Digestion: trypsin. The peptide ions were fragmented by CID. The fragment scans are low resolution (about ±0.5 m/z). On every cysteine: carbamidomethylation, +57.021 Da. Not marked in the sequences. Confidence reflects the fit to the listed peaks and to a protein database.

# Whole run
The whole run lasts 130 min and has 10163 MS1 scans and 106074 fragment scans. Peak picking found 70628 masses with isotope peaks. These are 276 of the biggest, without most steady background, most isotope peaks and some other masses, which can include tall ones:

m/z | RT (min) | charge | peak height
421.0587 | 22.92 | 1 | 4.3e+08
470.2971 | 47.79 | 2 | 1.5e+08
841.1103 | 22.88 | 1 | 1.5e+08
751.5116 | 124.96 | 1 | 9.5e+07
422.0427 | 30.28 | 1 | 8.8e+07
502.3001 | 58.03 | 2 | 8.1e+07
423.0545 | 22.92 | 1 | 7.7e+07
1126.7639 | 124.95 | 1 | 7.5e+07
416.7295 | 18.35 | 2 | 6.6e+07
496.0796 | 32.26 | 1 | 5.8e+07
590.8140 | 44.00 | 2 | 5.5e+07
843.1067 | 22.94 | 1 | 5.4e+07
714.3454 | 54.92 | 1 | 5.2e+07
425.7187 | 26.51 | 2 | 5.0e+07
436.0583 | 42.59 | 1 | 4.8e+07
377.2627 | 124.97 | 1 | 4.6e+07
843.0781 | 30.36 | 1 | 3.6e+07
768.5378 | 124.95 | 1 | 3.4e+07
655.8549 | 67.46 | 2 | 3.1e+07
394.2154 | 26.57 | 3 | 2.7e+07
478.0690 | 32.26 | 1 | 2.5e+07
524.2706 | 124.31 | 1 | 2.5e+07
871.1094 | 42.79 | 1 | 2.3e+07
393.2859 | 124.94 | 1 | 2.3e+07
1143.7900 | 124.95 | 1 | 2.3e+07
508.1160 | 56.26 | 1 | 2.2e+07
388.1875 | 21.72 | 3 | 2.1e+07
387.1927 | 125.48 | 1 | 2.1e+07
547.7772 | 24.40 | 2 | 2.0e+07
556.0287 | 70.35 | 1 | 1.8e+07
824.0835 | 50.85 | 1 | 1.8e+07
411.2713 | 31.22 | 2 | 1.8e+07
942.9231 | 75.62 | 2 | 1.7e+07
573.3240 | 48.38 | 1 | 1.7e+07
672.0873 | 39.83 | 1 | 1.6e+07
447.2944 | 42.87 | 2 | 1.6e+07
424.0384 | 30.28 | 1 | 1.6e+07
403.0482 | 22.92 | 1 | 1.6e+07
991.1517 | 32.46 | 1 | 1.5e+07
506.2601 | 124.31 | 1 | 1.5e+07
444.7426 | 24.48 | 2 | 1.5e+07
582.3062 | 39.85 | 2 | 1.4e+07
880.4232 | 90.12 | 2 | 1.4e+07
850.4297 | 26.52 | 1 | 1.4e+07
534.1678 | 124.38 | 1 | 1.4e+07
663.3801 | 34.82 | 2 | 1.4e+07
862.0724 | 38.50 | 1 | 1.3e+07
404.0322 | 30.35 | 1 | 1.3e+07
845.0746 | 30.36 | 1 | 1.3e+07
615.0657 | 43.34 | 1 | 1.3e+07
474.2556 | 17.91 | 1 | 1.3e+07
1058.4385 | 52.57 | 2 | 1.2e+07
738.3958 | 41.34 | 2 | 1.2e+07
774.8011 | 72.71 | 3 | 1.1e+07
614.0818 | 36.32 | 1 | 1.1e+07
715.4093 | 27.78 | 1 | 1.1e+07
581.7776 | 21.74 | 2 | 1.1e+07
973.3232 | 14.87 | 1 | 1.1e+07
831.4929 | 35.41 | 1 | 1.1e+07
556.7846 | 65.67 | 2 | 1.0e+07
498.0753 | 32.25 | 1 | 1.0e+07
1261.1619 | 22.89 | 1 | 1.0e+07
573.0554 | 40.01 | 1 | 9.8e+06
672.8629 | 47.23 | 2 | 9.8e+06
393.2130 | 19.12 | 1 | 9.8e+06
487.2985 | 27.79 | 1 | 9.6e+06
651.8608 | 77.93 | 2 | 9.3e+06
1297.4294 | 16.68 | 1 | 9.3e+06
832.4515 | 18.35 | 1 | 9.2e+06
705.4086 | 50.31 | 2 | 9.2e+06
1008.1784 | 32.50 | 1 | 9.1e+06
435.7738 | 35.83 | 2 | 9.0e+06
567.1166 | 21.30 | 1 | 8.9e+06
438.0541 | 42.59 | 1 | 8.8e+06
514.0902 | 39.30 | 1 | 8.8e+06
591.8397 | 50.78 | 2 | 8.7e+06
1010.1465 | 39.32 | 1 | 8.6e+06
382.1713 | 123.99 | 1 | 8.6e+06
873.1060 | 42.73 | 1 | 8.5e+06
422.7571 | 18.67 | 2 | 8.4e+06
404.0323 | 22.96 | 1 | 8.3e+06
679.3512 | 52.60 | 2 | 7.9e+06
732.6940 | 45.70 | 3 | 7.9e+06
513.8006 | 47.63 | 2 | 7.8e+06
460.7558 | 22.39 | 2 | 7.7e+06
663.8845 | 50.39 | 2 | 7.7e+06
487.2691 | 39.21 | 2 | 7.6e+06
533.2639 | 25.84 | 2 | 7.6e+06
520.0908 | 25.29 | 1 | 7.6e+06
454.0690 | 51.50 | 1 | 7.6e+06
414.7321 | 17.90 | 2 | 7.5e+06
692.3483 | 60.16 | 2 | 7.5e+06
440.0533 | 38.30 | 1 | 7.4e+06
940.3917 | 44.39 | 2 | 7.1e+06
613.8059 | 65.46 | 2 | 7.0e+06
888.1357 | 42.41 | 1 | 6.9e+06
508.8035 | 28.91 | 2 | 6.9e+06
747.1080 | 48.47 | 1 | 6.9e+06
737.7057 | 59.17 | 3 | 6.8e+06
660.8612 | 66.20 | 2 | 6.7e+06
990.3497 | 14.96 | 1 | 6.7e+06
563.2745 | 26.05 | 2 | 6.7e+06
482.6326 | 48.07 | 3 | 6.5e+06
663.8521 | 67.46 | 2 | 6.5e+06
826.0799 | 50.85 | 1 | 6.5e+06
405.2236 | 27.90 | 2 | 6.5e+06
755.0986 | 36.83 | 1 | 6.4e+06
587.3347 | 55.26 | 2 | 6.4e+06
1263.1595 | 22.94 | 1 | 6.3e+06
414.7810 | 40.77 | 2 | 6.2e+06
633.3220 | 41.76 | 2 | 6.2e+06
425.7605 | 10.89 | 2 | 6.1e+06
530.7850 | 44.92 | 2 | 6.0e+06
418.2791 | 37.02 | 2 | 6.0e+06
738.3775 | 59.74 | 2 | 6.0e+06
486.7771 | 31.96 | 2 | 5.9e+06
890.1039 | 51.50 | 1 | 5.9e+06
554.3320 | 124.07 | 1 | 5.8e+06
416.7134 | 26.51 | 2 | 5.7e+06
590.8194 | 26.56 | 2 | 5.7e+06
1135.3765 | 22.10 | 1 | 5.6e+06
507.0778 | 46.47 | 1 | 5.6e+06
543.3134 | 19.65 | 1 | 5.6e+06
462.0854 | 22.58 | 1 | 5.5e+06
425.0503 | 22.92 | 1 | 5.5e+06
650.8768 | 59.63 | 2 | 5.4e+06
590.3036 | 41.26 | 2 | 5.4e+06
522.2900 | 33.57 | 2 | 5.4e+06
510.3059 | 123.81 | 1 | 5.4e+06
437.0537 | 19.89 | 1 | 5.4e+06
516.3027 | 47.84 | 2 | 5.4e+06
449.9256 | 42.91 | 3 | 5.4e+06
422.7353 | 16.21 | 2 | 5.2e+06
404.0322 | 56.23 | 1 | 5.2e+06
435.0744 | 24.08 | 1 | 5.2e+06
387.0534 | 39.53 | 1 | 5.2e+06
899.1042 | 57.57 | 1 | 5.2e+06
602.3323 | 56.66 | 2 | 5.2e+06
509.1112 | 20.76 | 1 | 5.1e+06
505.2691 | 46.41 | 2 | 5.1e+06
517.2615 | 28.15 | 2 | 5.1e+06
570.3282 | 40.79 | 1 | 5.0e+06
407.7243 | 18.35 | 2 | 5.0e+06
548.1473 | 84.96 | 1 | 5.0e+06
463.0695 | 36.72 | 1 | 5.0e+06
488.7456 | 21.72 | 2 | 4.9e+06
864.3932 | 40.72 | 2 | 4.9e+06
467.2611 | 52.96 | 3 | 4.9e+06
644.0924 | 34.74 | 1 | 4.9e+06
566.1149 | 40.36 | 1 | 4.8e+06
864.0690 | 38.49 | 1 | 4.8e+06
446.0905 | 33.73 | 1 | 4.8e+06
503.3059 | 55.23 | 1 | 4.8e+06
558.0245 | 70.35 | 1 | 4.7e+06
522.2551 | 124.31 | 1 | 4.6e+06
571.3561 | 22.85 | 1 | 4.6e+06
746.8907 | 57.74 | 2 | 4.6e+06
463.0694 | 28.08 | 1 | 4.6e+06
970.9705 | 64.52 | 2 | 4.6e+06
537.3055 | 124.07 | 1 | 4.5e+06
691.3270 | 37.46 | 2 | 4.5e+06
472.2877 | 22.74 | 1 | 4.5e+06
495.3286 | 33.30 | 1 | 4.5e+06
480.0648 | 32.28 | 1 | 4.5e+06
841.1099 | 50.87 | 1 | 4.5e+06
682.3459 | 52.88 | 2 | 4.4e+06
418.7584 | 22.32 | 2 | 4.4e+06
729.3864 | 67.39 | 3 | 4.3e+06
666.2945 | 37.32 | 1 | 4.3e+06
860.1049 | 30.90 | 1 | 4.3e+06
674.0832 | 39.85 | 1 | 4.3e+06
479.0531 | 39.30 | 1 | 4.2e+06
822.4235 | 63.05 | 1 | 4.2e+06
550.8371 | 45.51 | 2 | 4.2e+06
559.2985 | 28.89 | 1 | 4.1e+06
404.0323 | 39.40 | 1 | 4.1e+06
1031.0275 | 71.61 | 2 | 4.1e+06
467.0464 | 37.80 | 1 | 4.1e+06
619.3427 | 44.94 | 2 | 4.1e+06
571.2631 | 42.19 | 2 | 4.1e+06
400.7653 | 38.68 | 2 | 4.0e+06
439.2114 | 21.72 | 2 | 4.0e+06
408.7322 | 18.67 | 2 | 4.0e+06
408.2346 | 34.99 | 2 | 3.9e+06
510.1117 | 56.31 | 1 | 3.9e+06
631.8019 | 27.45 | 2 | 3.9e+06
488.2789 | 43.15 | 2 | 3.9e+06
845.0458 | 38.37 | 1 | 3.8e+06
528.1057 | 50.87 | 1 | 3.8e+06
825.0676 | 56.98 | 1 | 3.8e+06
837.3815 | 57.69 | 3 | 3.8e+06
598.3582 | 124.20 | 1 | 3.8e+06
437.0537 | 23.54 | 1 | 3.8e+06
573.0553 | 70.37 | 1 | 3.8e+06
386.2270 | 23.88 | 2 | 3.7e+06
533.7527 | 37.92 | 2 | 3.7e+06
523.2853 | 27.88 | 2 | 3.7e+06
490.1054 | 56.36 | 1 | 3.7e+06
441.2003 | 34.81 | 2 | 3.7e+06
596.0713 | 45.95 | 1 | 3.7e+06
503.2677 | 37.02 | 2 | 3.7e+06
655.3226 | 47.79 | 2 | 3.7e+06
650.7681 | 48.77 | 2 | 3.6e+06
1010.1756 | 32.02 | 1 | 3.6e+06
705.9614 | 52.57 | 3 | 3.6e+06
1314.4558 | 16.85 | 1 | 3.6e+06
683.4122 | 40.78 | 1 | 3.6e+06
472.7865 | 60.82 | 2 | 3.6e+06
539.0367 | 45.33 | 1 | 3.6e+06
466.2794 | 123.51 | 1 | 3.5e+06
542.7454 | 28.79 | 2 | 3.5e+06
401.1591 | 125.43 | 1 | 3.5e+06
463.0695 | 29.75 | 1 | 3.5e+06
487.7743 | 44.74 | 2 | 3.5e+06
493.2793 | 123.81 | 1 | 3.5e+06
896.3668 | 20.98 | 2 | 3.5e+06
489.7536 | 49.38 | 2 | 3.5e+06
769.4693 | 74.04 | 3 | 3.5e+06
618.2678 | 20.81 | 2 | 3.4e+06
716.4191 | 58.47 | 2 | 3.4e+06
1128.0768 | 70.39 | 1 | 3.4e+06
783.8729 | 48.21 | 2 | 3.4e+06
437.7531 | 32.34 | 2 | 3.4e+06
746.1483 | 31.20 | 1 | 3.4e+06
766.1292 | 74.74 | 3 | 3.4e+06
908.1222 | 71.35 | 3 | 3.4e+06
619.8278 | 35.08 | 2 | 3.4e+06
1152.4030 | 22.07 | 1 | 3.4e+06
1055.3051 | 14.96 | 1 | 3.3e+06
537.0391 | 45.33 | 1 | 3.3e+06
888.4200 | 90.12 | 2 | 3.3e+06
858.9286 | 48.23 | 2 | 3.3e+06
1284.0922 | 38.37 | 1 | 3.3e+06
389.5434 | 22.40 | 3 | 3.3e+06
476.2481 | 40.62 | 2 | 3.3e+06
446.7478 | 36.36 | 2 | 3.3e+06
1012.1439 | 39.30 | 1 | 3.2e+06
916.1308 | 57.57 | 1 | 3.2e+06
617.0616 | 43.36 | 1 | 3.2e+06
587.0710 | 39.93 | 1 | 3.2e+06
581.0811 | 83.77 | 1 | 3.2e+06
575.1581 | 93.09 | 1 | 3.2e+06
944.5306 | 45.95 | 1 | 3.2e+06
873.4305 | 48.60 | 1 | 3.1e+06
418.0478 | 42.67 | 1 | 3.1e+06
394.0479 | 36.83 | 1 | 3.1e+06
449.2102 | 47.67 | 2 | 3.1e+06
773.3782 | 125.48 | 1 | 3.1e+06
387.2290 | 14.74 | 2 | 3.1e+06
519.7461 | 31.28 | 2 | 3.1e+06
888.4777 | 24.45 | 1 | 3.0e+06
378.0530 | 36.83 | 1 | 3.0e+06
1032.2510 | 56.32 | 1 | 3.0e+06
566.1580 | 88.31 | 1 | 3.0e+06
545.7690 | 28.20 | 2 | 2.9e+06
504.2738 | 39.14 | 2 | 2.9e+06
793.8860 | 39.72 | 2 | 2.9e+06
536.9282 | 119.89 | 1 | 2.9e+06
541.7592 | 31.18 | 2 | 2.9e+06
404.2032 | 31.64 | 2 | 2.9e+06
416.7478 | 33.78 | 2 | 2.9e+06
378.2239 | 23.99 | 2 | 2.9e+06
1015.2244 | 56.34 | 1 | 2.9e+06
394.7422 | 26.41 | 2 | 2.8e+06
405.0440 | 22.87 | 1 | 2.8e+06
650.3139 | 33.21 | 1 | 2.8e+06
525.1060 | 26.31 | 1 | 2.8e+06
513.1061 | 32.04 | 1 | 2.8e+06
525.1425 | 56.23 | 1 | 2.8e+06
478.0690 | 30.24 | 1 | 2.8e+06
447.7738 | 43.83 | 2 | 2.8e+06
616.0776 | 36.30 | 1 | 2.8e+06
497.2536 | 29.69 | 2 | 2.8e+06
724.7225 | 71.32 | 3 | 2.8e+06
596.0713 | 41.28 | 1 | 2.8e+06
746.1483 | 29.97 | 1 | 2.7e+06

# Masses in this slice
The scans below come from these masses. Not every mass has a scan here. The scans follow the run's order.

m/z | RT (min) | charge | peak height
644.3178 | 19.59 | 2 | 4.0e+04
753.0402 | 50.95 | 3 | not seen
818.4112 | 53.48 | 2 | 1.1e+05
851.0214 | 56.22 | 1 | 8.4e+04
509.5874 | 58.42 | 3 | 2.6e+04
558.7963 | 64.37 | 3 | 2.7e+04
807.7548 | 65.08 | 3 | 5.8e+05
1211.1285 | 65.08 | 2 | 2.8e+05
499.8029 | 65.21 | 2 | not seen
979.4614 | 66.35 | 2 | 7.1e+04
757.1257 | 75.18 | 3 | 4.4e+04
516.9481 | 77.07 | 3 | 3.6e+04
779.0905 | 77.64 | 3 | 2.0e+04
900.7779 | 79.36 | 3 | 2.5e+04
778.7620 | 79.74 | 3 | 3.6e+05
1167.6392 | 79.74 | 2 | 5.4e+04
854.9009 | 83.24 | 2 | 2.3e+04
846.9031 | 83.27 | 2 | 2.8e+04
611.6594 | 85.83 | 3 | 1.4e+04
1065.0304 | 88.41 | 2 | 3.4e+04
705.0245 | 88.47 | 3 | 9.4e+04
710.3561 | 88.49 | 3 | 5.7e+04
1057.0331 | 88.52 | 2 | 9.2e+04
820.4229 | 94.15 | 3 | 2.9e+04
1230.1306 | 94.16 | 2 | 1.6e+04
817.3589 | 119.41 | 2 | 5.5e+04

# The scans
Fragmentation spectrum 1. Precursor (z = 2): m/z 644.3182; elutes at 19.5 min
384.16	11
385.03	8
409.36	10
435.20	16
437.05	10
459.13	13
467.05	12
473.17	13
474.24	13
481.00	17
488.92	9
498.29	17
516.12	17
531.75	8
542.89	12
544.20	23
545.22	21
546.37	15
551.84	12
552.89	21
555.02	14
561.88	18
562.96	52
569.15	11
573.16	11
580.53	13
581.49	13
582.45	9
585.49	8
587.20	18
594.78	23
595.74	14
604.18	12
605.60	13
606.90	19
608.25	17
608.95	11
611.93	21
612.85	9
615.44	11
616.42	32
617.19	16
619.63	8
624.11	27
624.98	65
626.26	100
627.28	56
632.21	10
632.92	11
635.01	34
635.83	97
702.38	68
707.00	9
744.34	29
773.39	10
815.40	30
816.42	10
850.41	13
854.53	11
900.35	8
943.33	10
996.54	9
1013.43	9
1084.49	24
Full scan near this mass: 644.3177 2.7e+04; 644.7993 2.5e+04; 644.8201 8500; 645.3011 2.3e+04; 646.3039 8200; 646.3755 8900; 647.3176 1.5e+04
Peak assignments: precursor-H2O++ (635.01), y(7) (616.42), y(9) (815.40), y(8) (744.34), b(12) (1084.49), b(6) (544.20), b(5) (473.17), y(5) (474.24), y(13)++ (608.95), y(10) (943.33), y(9) iso1 (816.42), b(11) (1013.43)
Candidate: ASDAQAQAAQAAGK, 99%

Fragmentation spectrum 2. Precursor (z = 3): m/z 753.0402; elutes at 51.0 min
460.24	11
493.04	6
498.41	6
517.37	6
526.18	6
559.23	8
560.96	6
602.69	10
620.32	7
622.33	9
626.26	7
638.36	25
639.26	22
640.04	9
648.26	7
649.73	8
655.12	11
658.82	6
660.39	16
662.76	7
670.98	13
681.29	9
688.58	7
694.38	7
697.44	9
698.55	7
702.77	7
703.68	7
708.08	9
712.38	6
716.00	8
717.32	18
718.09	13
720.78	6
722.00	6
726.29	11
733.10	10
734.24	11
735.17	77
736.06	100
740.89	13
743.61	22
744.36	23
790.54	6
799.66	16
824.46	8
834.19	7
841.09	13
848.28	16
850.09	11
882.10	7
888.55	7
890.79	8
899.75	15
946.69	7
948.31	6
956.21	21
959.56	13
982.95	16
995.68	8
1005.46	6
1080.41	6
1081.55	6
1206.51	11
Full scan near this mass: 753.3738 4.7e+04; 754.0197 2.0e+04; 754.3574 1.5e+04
Peak assignments: y(14)-H2O++ (743.61), b(19)++ (956.21), y(6) (660.39), b(16)++ (799.66), b(18)++ (899.75), y(9) (959.56), b(17)-H2O++ (841.09), b(17)++ (850.09), y(4) (460.24), a(8) (726.29), y(11) (1206.51), b(7) (697.44), b(13)++ (649.73), y(5) (559.23), y(8) (888.55), b(11)++ (526.18)
Candidate: AAVHSACGPTVSCADITVLATR, 90%

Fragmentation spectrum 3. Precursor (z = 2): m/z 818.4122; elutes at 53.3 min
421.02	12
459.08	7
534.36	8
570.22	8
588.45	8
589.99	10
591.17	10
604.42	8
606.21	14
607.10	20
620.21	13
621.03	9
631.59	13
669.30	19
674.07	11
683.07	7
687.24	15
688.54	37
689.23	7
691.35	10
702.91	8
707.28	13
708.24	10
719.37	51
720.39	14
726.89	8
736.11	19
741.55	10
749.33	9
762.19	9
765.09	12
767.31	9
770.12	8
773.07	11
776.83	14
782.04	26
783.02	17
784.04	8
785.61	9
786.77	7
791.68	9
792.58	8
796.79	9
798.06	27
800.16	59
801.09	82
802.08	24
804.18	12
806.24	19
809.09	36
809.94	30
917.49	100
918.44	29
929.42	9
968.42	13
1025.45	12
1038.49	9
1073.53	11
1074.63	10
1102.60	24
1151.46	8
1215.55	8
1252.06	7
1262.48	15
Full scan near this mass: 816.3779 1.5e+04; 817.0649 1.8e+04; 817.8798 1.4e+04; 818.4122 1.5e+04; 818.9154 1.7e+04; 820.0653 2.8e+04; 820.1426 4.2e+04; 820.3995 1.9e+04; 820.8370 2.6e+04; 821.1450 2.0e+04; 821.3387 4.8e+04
Peak assignments: y(8) (917.49), b(7) (719.37), y(13)++ (688.54), precursor-H2O++ (809.09), y(8) iso1 (918.44), y(11) (1102.60), y(12) (1262.48), b(7) iso1 (720.39), y(6) (707.28), y(5) or a(6) (620.21), b(5) (591.17), a(7) (691.35), b(9) (929.42), b(4) (534.36), y(6)-H2O (689.23)
Candidate: FILCGGAPLSSETQR, 99%

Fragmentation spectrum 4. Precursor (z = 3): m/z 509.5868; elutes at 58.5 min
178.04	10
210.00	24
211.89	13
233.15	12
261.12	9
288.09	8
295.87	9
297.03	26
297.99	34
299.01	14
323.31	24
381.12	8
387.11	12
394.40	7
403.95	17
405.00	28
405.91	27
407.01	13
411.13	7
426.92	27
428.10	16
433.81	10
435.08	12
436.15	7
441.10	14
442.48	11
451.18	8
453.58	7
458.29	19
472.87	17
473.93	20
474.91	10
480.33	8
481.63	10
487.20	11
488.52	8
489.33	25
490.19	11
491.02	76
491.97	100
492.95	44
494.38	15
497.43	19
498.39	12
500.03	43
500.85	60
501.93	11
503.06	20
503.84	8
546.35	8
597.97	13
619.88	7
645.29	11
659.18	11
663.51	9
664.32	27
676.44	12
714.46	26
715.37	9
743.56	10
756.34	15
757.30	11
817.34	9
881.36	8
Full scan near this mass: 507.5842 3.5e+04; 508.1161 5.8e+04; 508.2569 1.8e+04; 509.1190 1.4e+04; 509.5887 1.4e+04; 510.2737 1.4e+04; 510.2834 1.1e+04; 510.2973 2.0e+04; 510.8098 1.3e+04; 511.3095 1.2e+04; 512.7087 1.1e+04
Peak assignments: y(5)++ (323.31), b(7)++ (441.10), y(3) (435.08), b(11)++ or y(11)-H2O++ (676.44), y(5) (645.29), b(9)++ (546.35), y(2) (288.09), y(6)++ (381.12), b(7) (881.36), b(10)++ (619.88)
Candidate: RFESMDDPLFLR with an M+1 precursor, 95%

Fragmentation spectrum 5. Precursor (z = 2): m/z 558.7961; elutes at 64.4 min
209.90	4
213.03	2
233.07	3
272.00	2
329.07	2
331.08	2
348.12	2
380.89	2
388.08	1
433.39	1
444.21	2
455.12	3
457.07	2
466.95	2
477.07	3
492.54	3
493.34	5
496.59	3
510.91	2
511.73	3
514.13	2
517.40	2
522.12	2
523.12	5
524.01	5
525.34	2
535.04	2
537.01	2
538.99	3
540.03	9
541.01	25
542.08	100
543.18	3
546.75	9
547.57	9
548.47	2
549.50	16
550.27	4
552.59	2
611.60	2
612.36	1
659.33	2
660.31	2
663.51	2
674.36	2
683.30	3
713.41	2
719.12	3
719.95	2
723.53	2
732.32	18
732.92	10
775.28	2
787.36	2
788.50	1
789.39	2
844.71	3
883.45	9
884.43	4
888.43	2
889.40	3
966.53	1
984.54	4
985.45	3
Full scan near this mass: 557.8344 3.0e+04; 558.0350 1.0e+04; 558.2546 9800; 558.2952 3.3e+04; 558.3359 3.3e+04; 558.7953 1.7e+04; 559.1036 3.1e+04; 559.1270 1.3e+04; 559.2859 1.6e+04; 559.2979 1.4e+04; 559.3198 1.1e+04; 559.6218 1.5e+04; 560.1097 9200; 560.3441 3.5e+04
Peak assignments: precursor-H2O++ (549.50), b(8) (883.45), b(8) iso1 (884.43), y(2) (233.07), b(6) (683.30), b(4) (457.07), b(2) (213.03), y(6) (659.33)
Candidate: IVEDPESLTL with an M+1 precursor, 65%

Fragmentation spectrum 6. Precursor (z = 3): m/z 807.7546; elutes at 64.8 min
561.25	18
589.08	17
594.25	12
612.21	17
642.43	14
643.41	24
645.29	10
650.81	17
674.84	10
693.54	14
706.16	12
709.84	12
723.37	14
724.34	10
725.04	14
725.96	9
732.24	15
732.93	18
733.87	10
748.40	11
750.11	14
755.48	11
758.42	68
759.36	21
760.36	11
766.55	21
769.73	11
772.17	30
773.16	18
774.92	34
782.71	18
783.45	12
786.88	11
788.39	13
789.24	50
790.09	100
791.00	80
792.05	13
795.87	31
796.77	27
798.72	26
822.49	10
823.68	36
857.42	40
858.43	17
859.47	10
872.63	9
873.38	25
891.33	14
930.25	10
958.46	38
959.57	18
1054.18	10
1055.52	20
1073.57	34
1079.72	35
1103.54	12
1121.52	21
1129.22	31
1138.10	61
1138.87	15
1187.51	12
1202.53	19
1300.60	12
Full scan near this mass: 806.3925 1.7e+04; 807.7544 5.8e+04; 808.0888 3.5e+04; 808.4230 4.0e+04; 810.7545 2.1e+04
Peak assignments: y(7) (758.42), b(22)++ (1138.10), y(8) (857.42), y(9) (958.46), b(16)-H2O++ (823.68), b(21)-H2O++ (1079.72), b(10) (1073.57), y(15)++ (774.92), b(22)-H2O++ (1129.22), b(8) (873.38), y(6) (643.41), y(7) iso1 (759.36), y(10) (1121.52), b(10)-H2O (1055.52), y(10)++ (561.25), y(9) iso1 (959.57), y(8) iso1 (858.43), b(13)++ (650.81), b(14)++ or a(7) (732.24), b(14)-H2O++ (723.37), y(10)-H2O (1103.54), b(13) (1300.60), b(12)++ (594.25), b(12) (1187.51), y(13)++ (674.84)
Candidate: LSTNENTLTVGGLYTVDPQTAVK, 90%

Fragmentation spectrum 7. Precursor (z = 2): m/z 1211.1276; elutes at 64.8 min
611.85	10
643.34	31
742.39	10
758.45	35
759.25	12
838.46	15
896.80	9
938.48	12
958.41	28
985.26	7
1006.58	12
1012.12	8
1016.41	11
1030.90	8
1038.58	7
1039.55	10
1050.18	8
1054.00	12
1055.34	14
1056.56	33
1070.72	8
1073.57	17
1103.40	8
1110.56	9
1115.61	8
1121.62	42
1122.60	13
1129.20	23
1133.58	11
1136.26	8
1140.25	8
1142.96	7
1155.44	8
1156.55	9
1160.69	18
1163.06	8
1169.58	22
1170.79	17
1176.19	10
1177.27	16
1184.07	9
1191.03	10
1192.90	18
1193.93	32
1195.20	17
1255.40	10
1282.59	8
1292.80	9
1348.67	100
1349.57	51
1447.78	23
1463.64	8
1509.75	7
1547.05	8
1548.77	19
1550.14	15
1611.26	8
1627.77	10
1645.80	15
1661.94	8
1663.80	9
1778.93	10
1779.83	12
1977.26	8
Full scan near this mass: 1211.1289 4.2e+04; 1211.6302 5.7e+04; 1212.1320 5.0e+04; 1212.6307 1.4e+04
Same neutral mass as scan 6, at another charge and at about the same time. Recurring here: that scan's b(10), y(6), y(7), y(9) and y(10).
Peak assignments: y(13) (1348.67), y(13) iso1 (1349.57), y(10) (1121.62), y(7) (758.45), b(10)-NH3 (1056.56), y(6) (643.34), y(9) (958.41), y(14) (1447.78), b(12)-H2O (1169.58), y(15) (1548.77), b(10) (1073.57), b(16)-H2O (1645.80), y(10) iso1 (1122.60), b(17) iso1 (1779.83), b(7)-H2O (742.39), b(17) (1778.93), b(16) (1663.80), b(13)-H2O (1282.59), y(16) (1661.94), b(14) (1463.64)
Candidate: LSTNENTLTVGGLYTVDPQTAVK, 90%

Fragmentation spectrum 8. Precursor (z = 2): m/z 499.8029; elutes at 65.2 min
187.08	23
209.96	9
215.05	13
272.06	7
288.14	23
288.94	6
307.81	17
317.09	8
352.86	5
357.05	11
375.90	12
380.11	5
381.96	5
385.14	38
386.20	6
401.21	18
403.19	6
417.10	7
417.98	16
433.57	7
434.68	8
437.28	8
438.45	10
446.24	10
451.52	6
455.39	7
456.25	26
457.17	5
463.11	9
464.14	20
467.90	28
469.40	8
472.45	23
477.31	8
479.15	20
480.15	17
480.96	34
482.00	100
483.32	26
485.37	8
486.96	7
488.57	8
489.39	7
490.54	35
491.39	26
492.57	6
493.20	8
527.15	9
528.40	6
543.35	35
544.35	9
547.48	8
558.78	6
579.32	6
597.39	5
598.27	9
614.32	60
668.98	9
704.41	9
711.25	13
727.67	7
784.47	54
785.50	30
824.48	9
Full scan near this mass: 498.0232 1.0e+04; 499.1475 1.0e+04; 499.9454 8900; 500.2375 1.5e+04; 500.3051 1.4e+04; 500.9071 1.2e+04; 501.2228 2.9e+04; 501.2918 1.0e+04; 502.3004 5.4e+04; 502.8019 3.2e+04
Peak assignments: y(6) (614.32), y(8) (784.47), b(4) (385.14), precursor-H2O++ (490.54), y(5) (543.35), y(8) iso1 (785.50), b(5) (456.25), a(2) (187.08), y(2) (288.14), y(3) (401.21), y(6)++ (307.81), b(2) (215.05), b(8) (711.25), b(6) (527.15), b(9) (824.48), y(5) iso1 (544.35), b(7) (598.27), b(3) (272.06), b(4) iso1 (386.20), y(6)-NH3 (597.39), b(5) iso1 (457.17)
Candidate: DVGLAAALLR, 99%

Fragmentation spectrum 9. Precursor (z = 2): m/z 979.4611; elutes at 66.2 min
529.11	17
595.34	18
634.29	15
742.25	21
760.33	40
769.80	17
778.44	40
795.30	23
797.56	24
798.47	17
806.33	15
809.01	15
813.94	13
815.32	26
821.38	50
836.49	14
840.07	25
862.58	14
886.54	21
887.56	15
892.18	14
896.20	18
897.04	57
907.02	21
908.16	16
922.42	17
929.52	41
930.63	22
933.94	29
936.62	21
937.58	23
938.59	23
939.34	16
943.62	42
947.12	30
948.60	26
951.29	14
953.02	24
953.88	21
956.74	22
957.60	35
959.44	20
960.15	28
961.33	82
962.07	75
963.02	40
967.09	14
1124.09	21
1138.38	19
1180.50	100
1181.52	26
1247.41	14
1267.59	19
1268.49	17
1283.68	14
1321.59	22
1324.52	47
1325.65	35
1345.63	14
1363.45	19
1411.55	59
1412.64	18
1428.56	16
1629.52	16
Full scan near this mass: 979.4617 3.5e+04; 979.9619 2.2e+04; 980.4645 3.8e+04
Peak assignments: y(10) (1180.50), y(13) (1411.55), y(7) (821.38), y(12) (1324.52), b(9) (778.44), b(9)-H2O (760.33), y(12) iso1 (1325.65), y(10) iso1 (1181.52), y(15)++ (815.32), y(11) (1267.59), y(13) iso1 (1412.64), y(11) iso1 (1268.49), b(7) (634.29)
Candidate: GTAVFASGSPFDPVEYEGK, 99%

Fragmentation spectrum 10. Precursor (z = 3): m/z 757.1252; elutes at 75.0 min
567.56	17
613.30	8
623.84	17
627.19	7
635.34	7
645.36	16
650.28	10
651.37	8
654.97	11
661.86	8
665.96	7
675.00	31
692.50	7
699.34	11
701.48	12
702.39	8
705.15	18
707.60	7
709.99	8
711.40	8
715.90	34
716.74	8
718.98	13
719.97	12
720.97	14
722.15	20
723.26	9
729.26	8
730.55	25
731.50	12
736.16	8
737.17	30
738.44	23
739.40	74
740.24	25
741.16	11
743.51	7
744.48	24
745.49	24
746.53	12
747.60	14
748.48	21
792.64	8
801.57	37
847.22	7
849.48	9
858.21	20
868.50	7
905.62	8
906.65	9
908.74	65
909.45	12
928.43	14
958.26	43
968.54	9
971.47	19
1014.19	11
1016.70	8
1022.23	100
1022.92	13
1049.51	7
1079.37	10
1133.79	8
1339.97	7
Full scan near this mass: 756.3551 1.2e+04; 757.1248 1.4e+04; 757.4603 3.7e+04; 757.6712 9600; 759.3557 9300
Peak assignments: y(21)++ (1022.23), b(8) (739.40), y(18)++ (908.74), y(19)++ (958.26), y(16)++ (801.57), b(8) iso1 (740.24), y(14)++ (730.55), y(17)++ (858.21), y(10)++ (567.56), y(11)++ (623.84), y(8)-NH3 (905.62), y(10) (1133.79)
Candidate: LLGAVTIAAGGVLPNIHTTLLPK, 90%

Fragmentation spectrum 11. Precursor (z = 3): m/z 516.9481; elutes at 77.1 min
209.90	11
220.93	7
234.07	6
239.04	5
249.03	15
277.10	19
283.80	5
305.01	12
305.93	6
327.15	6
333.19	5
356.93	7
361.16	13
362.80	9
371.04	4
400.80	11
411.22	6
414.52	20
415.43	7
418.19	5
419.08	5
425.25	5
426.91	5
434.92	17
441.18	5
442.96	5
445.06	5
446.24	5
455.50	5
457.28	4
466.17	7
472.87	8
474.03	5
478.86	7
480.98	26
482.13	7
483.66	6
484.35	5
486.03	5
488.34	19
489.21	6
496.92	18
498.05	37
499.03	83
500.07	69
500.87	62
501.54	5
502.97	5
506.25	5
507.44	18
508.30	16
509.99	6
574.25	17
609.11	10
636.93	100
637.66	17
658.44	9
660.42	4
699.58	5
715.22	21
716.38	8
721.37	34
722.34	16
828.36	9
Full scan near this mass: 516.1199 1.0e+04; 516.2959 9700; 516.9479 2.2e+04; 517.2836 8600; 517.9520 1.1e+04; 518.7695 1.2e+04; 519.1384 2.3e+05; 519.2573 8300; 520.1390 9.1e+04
Peak assignments: y(11)++ (636.93), y(6) (721.37), b(6) (715.22), b(7)++ (414.52), b(2) (277.10), b(8)++ (488.34), y(5) (574.25), y(6) iso1 (722.34), a(2) (249.03), y(6)++ (361.16), b(10)++ (609.11), b(11)++ (658.44), b(7) (828.36), b(6) iso1 (716.38), y(2) (234.07), y(3) (333.19)
Candidate: YLPEDPLFQLVSK, 99%

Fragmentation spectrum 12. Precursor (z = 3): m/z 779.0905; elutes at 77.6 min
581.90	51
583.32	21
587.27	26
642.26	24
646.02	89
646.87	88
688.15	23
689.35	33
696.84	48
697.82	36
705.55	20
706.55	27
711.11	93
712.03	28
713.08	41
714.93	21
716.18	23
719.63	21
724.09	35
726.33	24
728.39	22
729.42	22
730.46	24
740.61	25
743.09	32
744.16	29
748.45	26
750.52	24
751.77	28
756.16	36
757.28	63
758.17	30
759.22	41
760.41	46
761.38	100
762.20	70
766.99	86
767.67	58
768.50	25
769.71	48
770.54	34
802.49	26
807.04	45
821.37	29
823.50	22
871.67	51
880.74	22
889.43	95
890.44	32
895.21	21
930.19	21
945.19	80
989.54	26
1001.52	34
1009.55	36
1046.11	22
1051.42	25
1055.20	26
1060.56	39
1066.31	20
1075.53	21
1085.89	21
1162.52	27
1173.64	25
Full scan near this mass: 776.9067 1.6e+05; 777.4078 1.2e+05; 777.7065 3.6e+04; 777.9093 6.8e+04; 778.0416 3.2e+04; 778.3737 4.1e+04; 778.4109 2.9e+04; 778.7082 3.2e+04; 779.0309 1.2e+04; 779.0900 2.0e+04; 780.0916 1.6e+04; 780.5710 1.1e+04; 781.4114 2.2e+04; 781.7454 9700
Peak assignments: y(8) (889.43), b(15)++ (767.67), y(11)++ (581.90), y(14)++ (769.71), b(10) (1060.56), b(14)++ (724.09), y(8) iso1 (890.44), y(11) (1162.52), b(11)++ (587.27), y(20)++ (1055.20), y(7) (802.49), b(11) (1173.64), y(6) (642.26), y(13)++ (688.15), y(10) (1075.53), b(6) (583.32)
Candidate: ILLGSVTNYVLSN(+0.98)ASCPVTVVK, 85%

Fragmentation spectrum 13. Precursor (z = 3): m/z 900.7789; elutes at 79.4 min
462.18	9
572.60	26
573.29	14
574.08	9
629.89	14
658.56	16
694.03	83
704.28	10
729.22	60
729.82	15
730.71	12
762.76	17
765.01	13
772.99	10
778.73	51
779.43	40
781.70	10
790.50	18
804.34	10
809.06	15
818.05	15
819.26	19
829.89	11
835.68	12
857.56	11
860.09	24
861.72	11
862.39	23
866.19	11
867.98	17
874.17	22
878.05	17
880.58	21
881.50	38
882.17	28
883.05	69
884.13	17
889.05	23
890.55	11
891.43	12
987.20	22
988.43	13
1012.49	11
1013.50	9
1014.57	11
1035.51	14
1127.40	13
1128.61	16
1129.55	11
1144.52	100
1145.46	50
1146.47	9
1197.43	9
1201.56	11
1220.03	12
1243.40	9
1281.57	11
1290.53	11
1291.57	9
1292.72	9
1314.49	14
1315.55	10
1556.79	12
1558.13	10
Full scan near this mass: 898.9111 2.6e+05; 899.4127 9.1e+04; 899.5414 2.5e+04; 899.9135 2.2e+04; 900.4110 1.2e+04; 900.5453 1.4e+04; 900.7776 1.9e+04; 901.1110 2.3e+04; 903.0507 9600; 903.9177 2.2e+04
Peak assignments: y(11) (1144.52), b(14)++ (694.03), b(15)++ (729.22), b(16)++ or y(16)++ (778.73), y(8) (862.39), b(13)++ (658.56), b(12)++ (629.89), y(13) (1314.49), b(16) (1556.79), y(18)++ (857.56), y(4) (462.18)
Candidate: (+42.01)-SDGKDTLDLSALGAAVPNAAELSAEDK, 90%

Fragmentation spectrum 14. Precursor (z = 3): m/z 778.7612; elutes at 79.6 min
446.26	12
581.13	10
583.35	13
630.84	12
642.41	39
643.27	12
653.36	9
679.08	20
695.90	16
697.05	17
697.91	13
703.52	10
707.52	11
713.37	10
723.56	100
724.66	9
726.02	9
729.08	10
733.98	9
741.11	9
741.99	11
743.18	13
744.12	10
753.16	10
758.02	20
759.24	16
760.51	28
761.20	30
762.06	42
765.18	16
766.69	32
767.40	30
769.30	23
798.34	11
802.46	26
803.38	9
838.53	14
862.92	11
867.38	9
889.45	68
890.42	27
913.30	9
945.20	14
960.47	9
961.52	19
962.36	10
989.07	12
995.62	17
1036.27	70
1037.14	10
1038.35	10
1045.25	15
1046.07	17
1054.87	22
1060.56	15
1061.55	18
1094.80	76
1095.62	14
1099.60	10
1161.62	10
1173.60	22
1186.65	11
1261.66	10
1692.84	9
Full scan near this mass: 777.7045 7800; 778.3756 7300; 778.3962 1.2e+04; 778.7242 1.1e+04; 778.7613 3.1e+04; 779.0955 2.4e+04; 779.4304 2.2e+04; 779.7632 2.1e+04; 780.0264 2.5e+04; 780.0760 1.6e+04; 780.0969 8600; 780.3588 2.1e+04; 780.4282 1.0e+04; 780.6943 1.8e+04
Relative to scan 12, the neutral mass is about 0.99 Da lighter. The peaks in common include scan 12's b(6), b(10), b(11), y(6), y(7), y(8) and y(20)++.
Peak assignments: b(14)++ (723.56), b(21)++ (1094.80), b(20)-H2O++ (1036.27), y(8) (889.45), y(6) (642.41), b(15)++ (766.69), y(8) iso1 (890.42), y(7) (802.46), b(11) (1173.60), y(20)++ (1054.87), b(15)-H2O++ (758.02), b(13)-H2O++ or y(13)-NH3++ (679.08), b(9) (961.52), b(19)++ (995.62), b(10) (1060.56), b(20)++ (1045.25), b(18)++ (945.20), b(6) (583.35), b(12)++ (630.84), y(6) iso1 (643.27), y(4) (446.26), b(8) (798.34), b(9) iso1 (962.36), y(11) (1161.62), y(9) (960.47), y(7) iso1 (803.38), b(16) (1692.84)
Candidate: ILLGSVTNYVLSNASCPVTVVK, 99%

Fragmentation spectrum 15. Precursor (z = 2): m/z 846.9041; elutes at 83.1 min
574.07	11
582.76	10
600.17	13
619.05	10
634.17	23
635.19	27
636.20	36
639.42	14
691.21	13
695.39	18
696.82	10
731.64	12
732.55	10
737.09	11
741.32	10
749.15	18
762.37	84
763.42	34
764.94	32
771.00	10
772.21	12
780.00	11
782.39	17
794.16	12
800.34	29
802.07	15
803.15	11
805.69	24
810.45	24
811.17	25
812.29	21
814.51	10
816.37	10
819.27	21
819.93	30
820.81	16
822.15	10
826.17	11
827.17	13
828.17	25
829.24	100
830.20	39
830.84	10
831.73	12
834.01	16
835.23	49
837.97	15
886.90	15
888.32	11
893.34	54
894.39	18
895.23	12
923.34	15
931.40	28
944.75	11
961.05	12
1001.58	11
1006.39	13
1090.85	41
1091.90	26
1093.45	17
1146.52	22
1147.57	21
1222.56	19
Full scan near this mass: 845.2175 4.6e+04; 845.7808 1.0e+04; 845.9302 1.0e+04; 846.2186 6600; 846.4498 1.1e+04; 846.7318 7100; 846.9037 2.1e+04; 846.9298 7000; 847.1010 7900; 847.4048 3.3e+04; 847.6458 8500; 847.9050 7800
Peak assignments: y(6) (762.37), y(7) (893.34), y(6) iso1 (763.42), b(7) (800.34), b(8) (931.40), y(10) (1222.56), y(7) iso1 (894.39), y(9) (1093.45), b(7)-H2O (782.39), precursor-H2O++ (837.97), b(5) (600.17), y(8) (1006.39)
Candidate: IDEIESLMPIMDMR, 90%

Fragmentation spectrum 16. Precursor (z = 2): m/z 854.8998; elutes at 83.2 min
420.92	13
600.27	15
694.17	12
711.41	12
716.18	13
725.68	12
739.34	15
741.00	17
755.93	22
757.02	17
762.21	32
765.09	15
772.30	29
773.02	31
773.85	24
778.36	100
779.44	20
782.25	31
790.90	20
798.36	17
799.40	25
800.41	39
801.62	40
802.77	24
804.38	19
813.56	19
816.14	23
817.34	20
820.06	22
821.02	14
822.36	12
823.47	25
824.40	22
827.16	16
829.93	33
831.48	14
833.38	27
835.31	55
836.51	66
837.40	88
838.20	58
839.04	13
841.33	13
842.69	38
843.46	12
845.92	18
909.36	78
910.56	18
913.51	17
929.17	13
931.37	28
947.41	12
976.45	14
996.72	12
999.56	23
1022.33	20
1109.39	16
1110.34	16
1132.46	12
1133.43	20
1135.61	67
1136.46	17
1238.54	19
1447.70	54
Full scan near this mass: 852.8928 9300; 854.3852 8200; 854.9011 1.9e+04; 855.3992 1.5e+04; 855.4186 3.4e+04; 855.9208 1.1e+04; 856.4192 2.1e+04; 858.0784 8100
Relative to scan 15, this peptide measures about 15.99 Da heavier. The peaks in common include scan 15's b(5), b(7) and b(8). Shifted by that mass: scan 15's y(6) to 778.36, y(7) to 909.36, y(8) to 1022.33, y(9) to 1109.39, y(10) to 1238.54.
Peak assignments: y(6) (778.36), y(7) (909.36), b(7) (800.41), b(8) (931.37), y(6) iso1 (779.44), y(8) (1022.33), y(10) (1238.54), precursor-H2O++ (845.92), y(13)++ (798.36), y(12)++ (741.00), b(8)-H2O (913.51), y(9) (1109.39), b(5) (600.27), y(3) (420.92)
Candidate: IDEIESLMPIM(+15.99)DMR, 80%; alternatively IDEIESLMPIMDM(+15.99)R, 20%
The doubt is over which residue is modified.

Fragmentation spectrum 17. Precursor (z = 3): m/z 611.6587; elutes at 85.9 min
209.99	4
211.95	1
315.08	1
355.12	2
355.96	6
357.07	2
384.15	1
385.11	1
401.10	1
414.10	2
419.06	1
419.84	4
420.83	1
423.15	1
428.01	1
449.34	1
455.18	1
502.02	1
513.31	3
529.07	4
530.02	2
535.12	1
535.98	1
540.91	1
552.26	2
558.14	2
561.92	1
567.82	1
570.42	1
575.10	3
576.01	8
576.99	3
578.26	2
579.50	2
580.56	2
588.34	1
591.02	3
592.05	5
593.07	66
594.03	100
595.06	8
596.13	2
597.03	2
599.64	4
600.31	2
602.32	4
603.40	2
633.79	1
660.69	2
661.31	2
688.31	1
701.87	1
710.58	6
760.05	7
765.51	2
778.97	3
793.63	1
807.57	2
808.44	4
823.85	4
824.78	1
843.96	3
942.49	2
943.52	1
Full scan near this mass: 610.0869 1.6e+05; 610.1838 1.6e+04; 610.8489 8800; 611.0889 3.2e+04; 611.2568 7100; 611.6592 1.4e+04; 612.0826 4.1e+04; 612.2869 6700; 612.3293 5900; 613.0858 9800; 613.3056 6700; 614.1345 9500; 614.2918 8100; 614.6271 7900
Peak assignments: y(14)++ (760.05), y(13)++ (710.58), b(6) (513.31), b(17)++ (843.96)
Candidate: DAGAVVPTSFEALESVIK, 90%

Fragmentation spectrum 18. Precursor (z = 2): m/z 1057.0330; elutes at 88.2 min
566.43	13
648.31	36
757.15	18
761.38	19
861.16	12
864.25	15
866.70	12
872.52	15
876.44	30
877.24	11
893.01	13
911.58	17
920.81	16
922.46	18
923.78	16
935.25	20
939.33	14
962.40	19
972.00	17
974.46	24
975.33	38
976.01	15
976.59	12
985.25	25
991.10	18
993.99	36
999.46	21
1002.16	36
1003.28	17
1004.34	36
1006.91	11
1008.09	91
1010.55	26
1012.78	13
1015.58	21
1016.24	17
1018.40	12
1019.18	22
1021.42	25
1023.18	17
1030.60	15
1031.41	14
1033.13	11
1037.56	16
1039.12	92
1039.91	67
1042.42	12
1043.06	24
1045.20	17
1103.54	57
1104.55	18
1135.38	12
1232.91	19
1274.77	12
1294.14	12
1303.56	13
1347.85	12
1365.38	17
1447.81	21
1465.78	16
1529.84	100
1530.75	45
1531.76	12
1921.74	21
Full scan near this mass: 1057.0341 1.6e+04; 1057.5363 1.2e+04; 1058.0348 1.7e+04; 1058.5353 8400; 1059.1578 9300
Peak assignments: y(13) (1529.84), y(9) (1103.54), y(13) iso1 (1530.75), y(8) (1004.34), y(5) (648.31), y(7) (876.44), b(10) (1010.55), b(14)-H2O (1447.81), y(6) (761.38), y(16)++ (922.46), y(9) iso1 (1104.55), y(17)++ (972.00), b(14) (1465.78), b(6)-H2O (566.43), y(11) (1303.56), y(7) iso1 (877.24)
Candidate: VAVEGQPESIVQDIENMVR, 99%

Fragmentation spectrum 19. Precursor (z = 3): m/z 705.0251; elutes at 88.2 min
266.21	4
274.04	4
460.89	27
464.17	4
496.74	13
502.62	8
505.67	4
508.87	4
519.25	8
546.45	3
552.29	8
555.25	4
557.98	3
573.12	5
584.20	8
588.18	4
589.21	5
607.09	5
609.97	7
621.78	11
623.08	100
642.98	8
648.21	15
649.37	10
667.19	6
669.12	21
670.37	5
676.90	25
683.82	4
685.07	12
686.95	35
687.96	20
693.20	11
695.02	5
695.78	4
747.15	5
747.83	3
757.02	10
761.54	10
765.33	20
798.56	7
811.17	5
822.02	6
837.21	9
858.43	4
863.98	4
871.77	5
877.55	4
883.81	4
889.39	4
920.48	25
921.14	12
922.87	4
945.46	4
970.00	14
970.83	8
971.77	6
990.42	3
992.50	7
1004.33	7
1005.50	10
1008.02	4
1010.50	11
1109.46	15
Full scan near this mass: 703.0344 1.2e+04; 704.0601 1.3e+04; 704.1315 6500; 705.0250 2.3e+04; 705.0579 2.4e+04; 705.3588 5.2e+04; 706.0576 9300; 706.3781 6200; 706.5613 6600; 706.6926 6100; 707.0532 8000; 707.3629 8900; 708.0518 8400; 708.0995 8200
The same neutral mass as scan 18, at another charge and at about the same time. Shared peaks include that scan's b(10), y(5) and y(8).
Peak assignments: b(17)++ (920.48), b(13)++ (676.90), y(13)++ (765.33), b(11) (1109.46), y(5) (648.21), b(18)++ (970.00), b(10)-H2O++ (496.74), b(10) (1010.50), b(6) (584.20), y(8)++ (502.62), y(4) (519.25), y(9)++ (552.29), y(8) (1004.33), b(10)++ (505.67), y(2) (274.04), b(11)++ (555.25)
Candidate: VAVEGQPESIVQDIENMVR, 99%

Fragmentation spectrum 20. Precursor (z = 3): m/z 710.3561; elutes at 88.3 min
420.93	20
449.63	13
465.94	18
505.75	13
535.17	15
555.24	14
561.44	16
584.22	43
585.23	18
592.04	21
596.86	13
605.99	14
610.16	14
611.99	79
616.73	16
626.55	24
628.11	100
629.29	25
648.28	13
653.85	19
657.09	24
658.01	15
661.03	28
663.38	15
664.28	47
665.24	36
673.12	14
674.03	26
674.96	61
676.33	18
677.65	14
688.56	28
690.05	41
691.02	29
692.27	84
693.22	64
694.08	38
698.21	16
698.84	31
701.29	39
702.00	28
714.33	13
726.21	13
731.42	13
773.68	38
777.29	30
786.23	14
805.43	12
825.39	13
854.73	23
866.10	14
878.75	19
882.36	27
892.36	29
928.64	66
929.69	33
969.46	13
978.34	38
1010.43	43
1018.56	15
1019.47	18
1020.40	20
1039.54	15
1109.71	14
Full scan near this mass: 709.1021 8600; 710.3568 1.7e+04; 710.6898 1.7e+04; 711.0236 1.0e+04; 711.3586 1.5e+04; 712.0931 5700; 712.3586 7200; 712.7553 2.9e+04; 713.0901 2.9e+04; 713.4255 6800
Relative to scan 19, this peptide measures about 15.99 Da heavier. Shared peaks include scan 19's b(6), b(10), b(10)++ and b(11)++. Moved by the same mass, divided by the ion's charge: scan 19's b(17)++ to 928.64, b(18)++ to 978.34, y(4) to 535.17, y(5) to 664.28, y(8) to 1020.40.
Peak assignments: b(17)++ (928.64), y(5) (664.28), b(10) (1010.43), b(6) (584.22), y(13)++ (773.68), b(18)++ (978.34), y(6) (777.29), y(7) (892.36), y(8) (1020.40), b(6) iso1 (585.23), y(10)++ (616.73), y(4) (535.17), y(15)++ (866.10), b(11)++ (555.24), b(9)++ (449.63), b(10)++ (505.75)
Candidate: VAVEGQPESIVQDIENM(+15.99)VR, 90%

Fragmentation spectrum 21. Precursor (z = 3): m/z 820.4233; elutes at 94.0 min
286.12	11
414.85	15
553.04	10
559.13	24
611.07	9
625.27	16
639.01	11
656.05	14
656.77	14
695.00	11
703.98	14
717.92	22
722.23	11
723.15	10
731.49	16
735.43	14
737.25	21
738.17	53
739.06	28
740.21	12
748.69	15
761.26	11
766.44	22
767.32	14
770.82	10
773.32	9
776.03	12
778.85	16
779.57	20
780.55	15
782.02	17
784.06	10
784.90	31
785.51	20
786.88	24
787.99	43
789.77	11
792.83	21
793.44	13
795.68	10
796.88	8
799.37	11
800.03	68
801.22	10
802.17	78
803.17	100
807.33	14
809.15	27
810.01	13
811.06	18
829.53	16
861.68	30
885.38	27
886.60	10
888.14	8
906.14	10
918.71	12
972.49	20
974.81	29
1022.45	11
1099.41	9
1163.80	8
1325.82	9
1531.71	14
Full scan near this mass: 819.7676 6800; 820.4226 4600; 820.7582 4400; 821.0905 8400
Peak assignments: b(7) (738.17), b(15)++ (787.99), y(17)++ (861.68), y(19)++ (974.81), b(7) iso1 (739.06), y(9) (885.38), y(10) (972.49), b(6) (625.27), b(15)-H2O++ (778.85), y(7) (731.49), y(8)++ (414.85), b(14)-H2O++ (735.43), b(16)-H2O++ or b(8)-H2O (807.33)
Candidate: ADLLVLLSDVDGLYSGPPSEPSSK, 90%

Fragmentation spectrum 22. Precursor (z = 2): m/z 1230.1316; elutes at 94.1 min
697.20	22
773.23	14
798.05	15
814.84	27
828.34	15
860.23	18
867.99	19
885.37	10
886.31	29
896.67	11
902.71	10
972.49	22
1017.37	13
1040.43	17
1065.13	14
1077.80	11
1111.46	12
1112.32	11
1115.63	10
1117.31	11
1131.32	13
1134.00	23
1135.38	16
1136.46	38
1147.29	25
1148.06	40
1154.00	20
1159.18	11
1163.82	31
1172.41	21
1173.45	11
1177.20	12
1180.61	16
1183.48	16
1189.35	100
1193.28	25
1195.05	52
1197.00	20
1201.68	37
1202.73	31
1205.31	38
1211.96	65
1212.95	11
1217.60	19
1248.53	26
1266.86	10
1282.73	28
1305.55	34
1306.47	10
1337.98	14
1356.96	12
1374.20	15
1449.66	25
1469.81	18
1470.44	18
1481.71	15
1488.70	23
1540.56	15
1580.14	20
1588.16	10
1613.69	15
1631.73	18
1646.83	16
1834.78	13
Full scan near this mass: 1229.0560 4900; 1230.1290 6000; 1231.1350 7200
Peak assignments: y(23)++ (1195.05), b(11)-H2O (1136.46), y(13) (1305.55), y(12) (1248.53), y(10) (972.49), b(14)-H2O (1469.81), b(16) (1631.73), y(11) (1135.38), b(16)-H2O (1613.69), y(8) (828.34), y(18) (1834.78), y(9) (885.37), y(13) iso1 (1306.47)
Candidate: ADLLVLLSDVDGLYSGPPSEPSSK, 90%

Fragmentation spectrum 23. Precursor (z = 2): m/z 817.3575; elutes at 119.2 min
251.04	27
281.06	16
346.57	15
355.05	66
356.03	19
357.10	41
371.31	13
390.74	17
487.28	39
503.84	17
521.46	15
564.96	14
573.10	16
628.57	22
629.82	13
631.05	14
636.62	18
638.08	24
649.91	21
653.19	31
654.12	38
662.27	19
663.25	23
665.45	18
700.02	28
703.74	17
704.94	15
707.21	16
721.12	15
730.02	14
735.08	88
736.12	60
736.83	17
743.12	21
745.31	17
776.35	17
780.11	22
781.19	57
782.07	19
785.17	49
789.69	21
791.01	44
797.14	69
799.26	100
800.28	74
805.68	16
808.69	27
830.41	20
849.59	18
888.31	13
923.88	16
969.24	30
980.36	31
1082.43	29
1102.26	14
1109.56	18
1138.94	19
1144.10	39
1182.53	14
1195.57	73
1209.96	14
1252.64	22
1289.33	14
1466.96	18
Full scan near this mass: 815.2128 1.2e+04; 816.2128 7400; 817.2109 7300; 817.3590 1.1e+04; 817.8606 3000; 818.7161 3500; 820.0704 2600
Peak assignments: b(10) (1195.57), b(6) (785.17), b(5) (654.12), y(9) (980.36), b(8) (969.24), b(9) (1082.43), a(2) (251.04), b(11) (1252.64), y(6) (665.45), y(8) (849.59)
Candidate: DYEDMMLALLGAEY, 99%

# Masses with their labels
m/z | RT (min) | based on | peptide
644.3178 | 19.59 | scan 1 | ASDAQAQAAQAAGK
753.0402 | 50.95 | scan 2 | AAVHSACGPTVSCADITVLATR
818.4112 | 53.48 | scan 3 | FILCGGAPLSSETQR
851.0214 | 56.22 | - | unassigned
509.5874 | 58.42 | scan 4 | RFESMDDPLFLR with an M+1 precursor
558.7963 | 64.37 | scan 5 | IVEDPESLTL with an M+1 precursor (uncertain)
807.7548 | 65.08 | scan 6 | LSTNENTLTVGGLYTVDPQTAVK
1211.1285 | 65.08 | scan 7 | LSTNENTLTVGGLYTVDPQTAVK
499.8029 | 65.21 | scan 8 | DVGLAAALLR
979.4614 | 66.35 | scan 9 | GTAVFASGSPFDPVEYEGK
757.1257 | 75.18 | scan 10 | LLGAVTIAAGGVLPNIHTTLLPK
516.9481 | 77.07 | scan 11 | YLPEDPLFQLVSK
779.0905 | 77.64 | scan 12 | ILLGSVTNYVLSN(+0.98)ASCPVTVVK
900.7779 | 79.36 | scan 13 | (+42.01)-SDGKDTLDLSALGAAVPNAAELSAEDK
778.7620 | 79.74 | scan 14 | ILLGSVTNYVLSNASCPVTVVK
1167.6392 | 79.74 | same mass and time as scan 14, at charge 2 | ILLGSVTNYVLSNASCPVTVVK
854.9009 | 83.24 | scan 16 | IDEIESLMPIM(+15.99)DMR (site uncertain)
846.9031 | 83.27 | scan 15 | IDEIESLMPIMDMR
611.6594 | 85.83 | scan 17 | DAGAVVPTSFEALESVIK
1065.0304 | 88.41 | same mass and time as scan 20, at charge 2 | VAVEGQPESIVQDIENM(+15.99)VR
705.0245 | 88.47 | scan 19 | VAVEGQPESIVQDIENMVR
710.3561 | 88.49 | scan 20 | VAVEGQPESIVQDIENM(+15.99)VR
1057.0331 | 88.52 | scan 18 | VAVEGQPESIVQDIENMVR
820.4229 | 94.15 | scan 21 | ADLLVLLSDVDGLYSGPPSEPSSK
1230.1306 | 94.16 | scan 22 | ADLLVLLSDVDGLYSGPPSEPSSK
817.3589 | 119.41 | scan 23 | DYEDMMLALLGAEY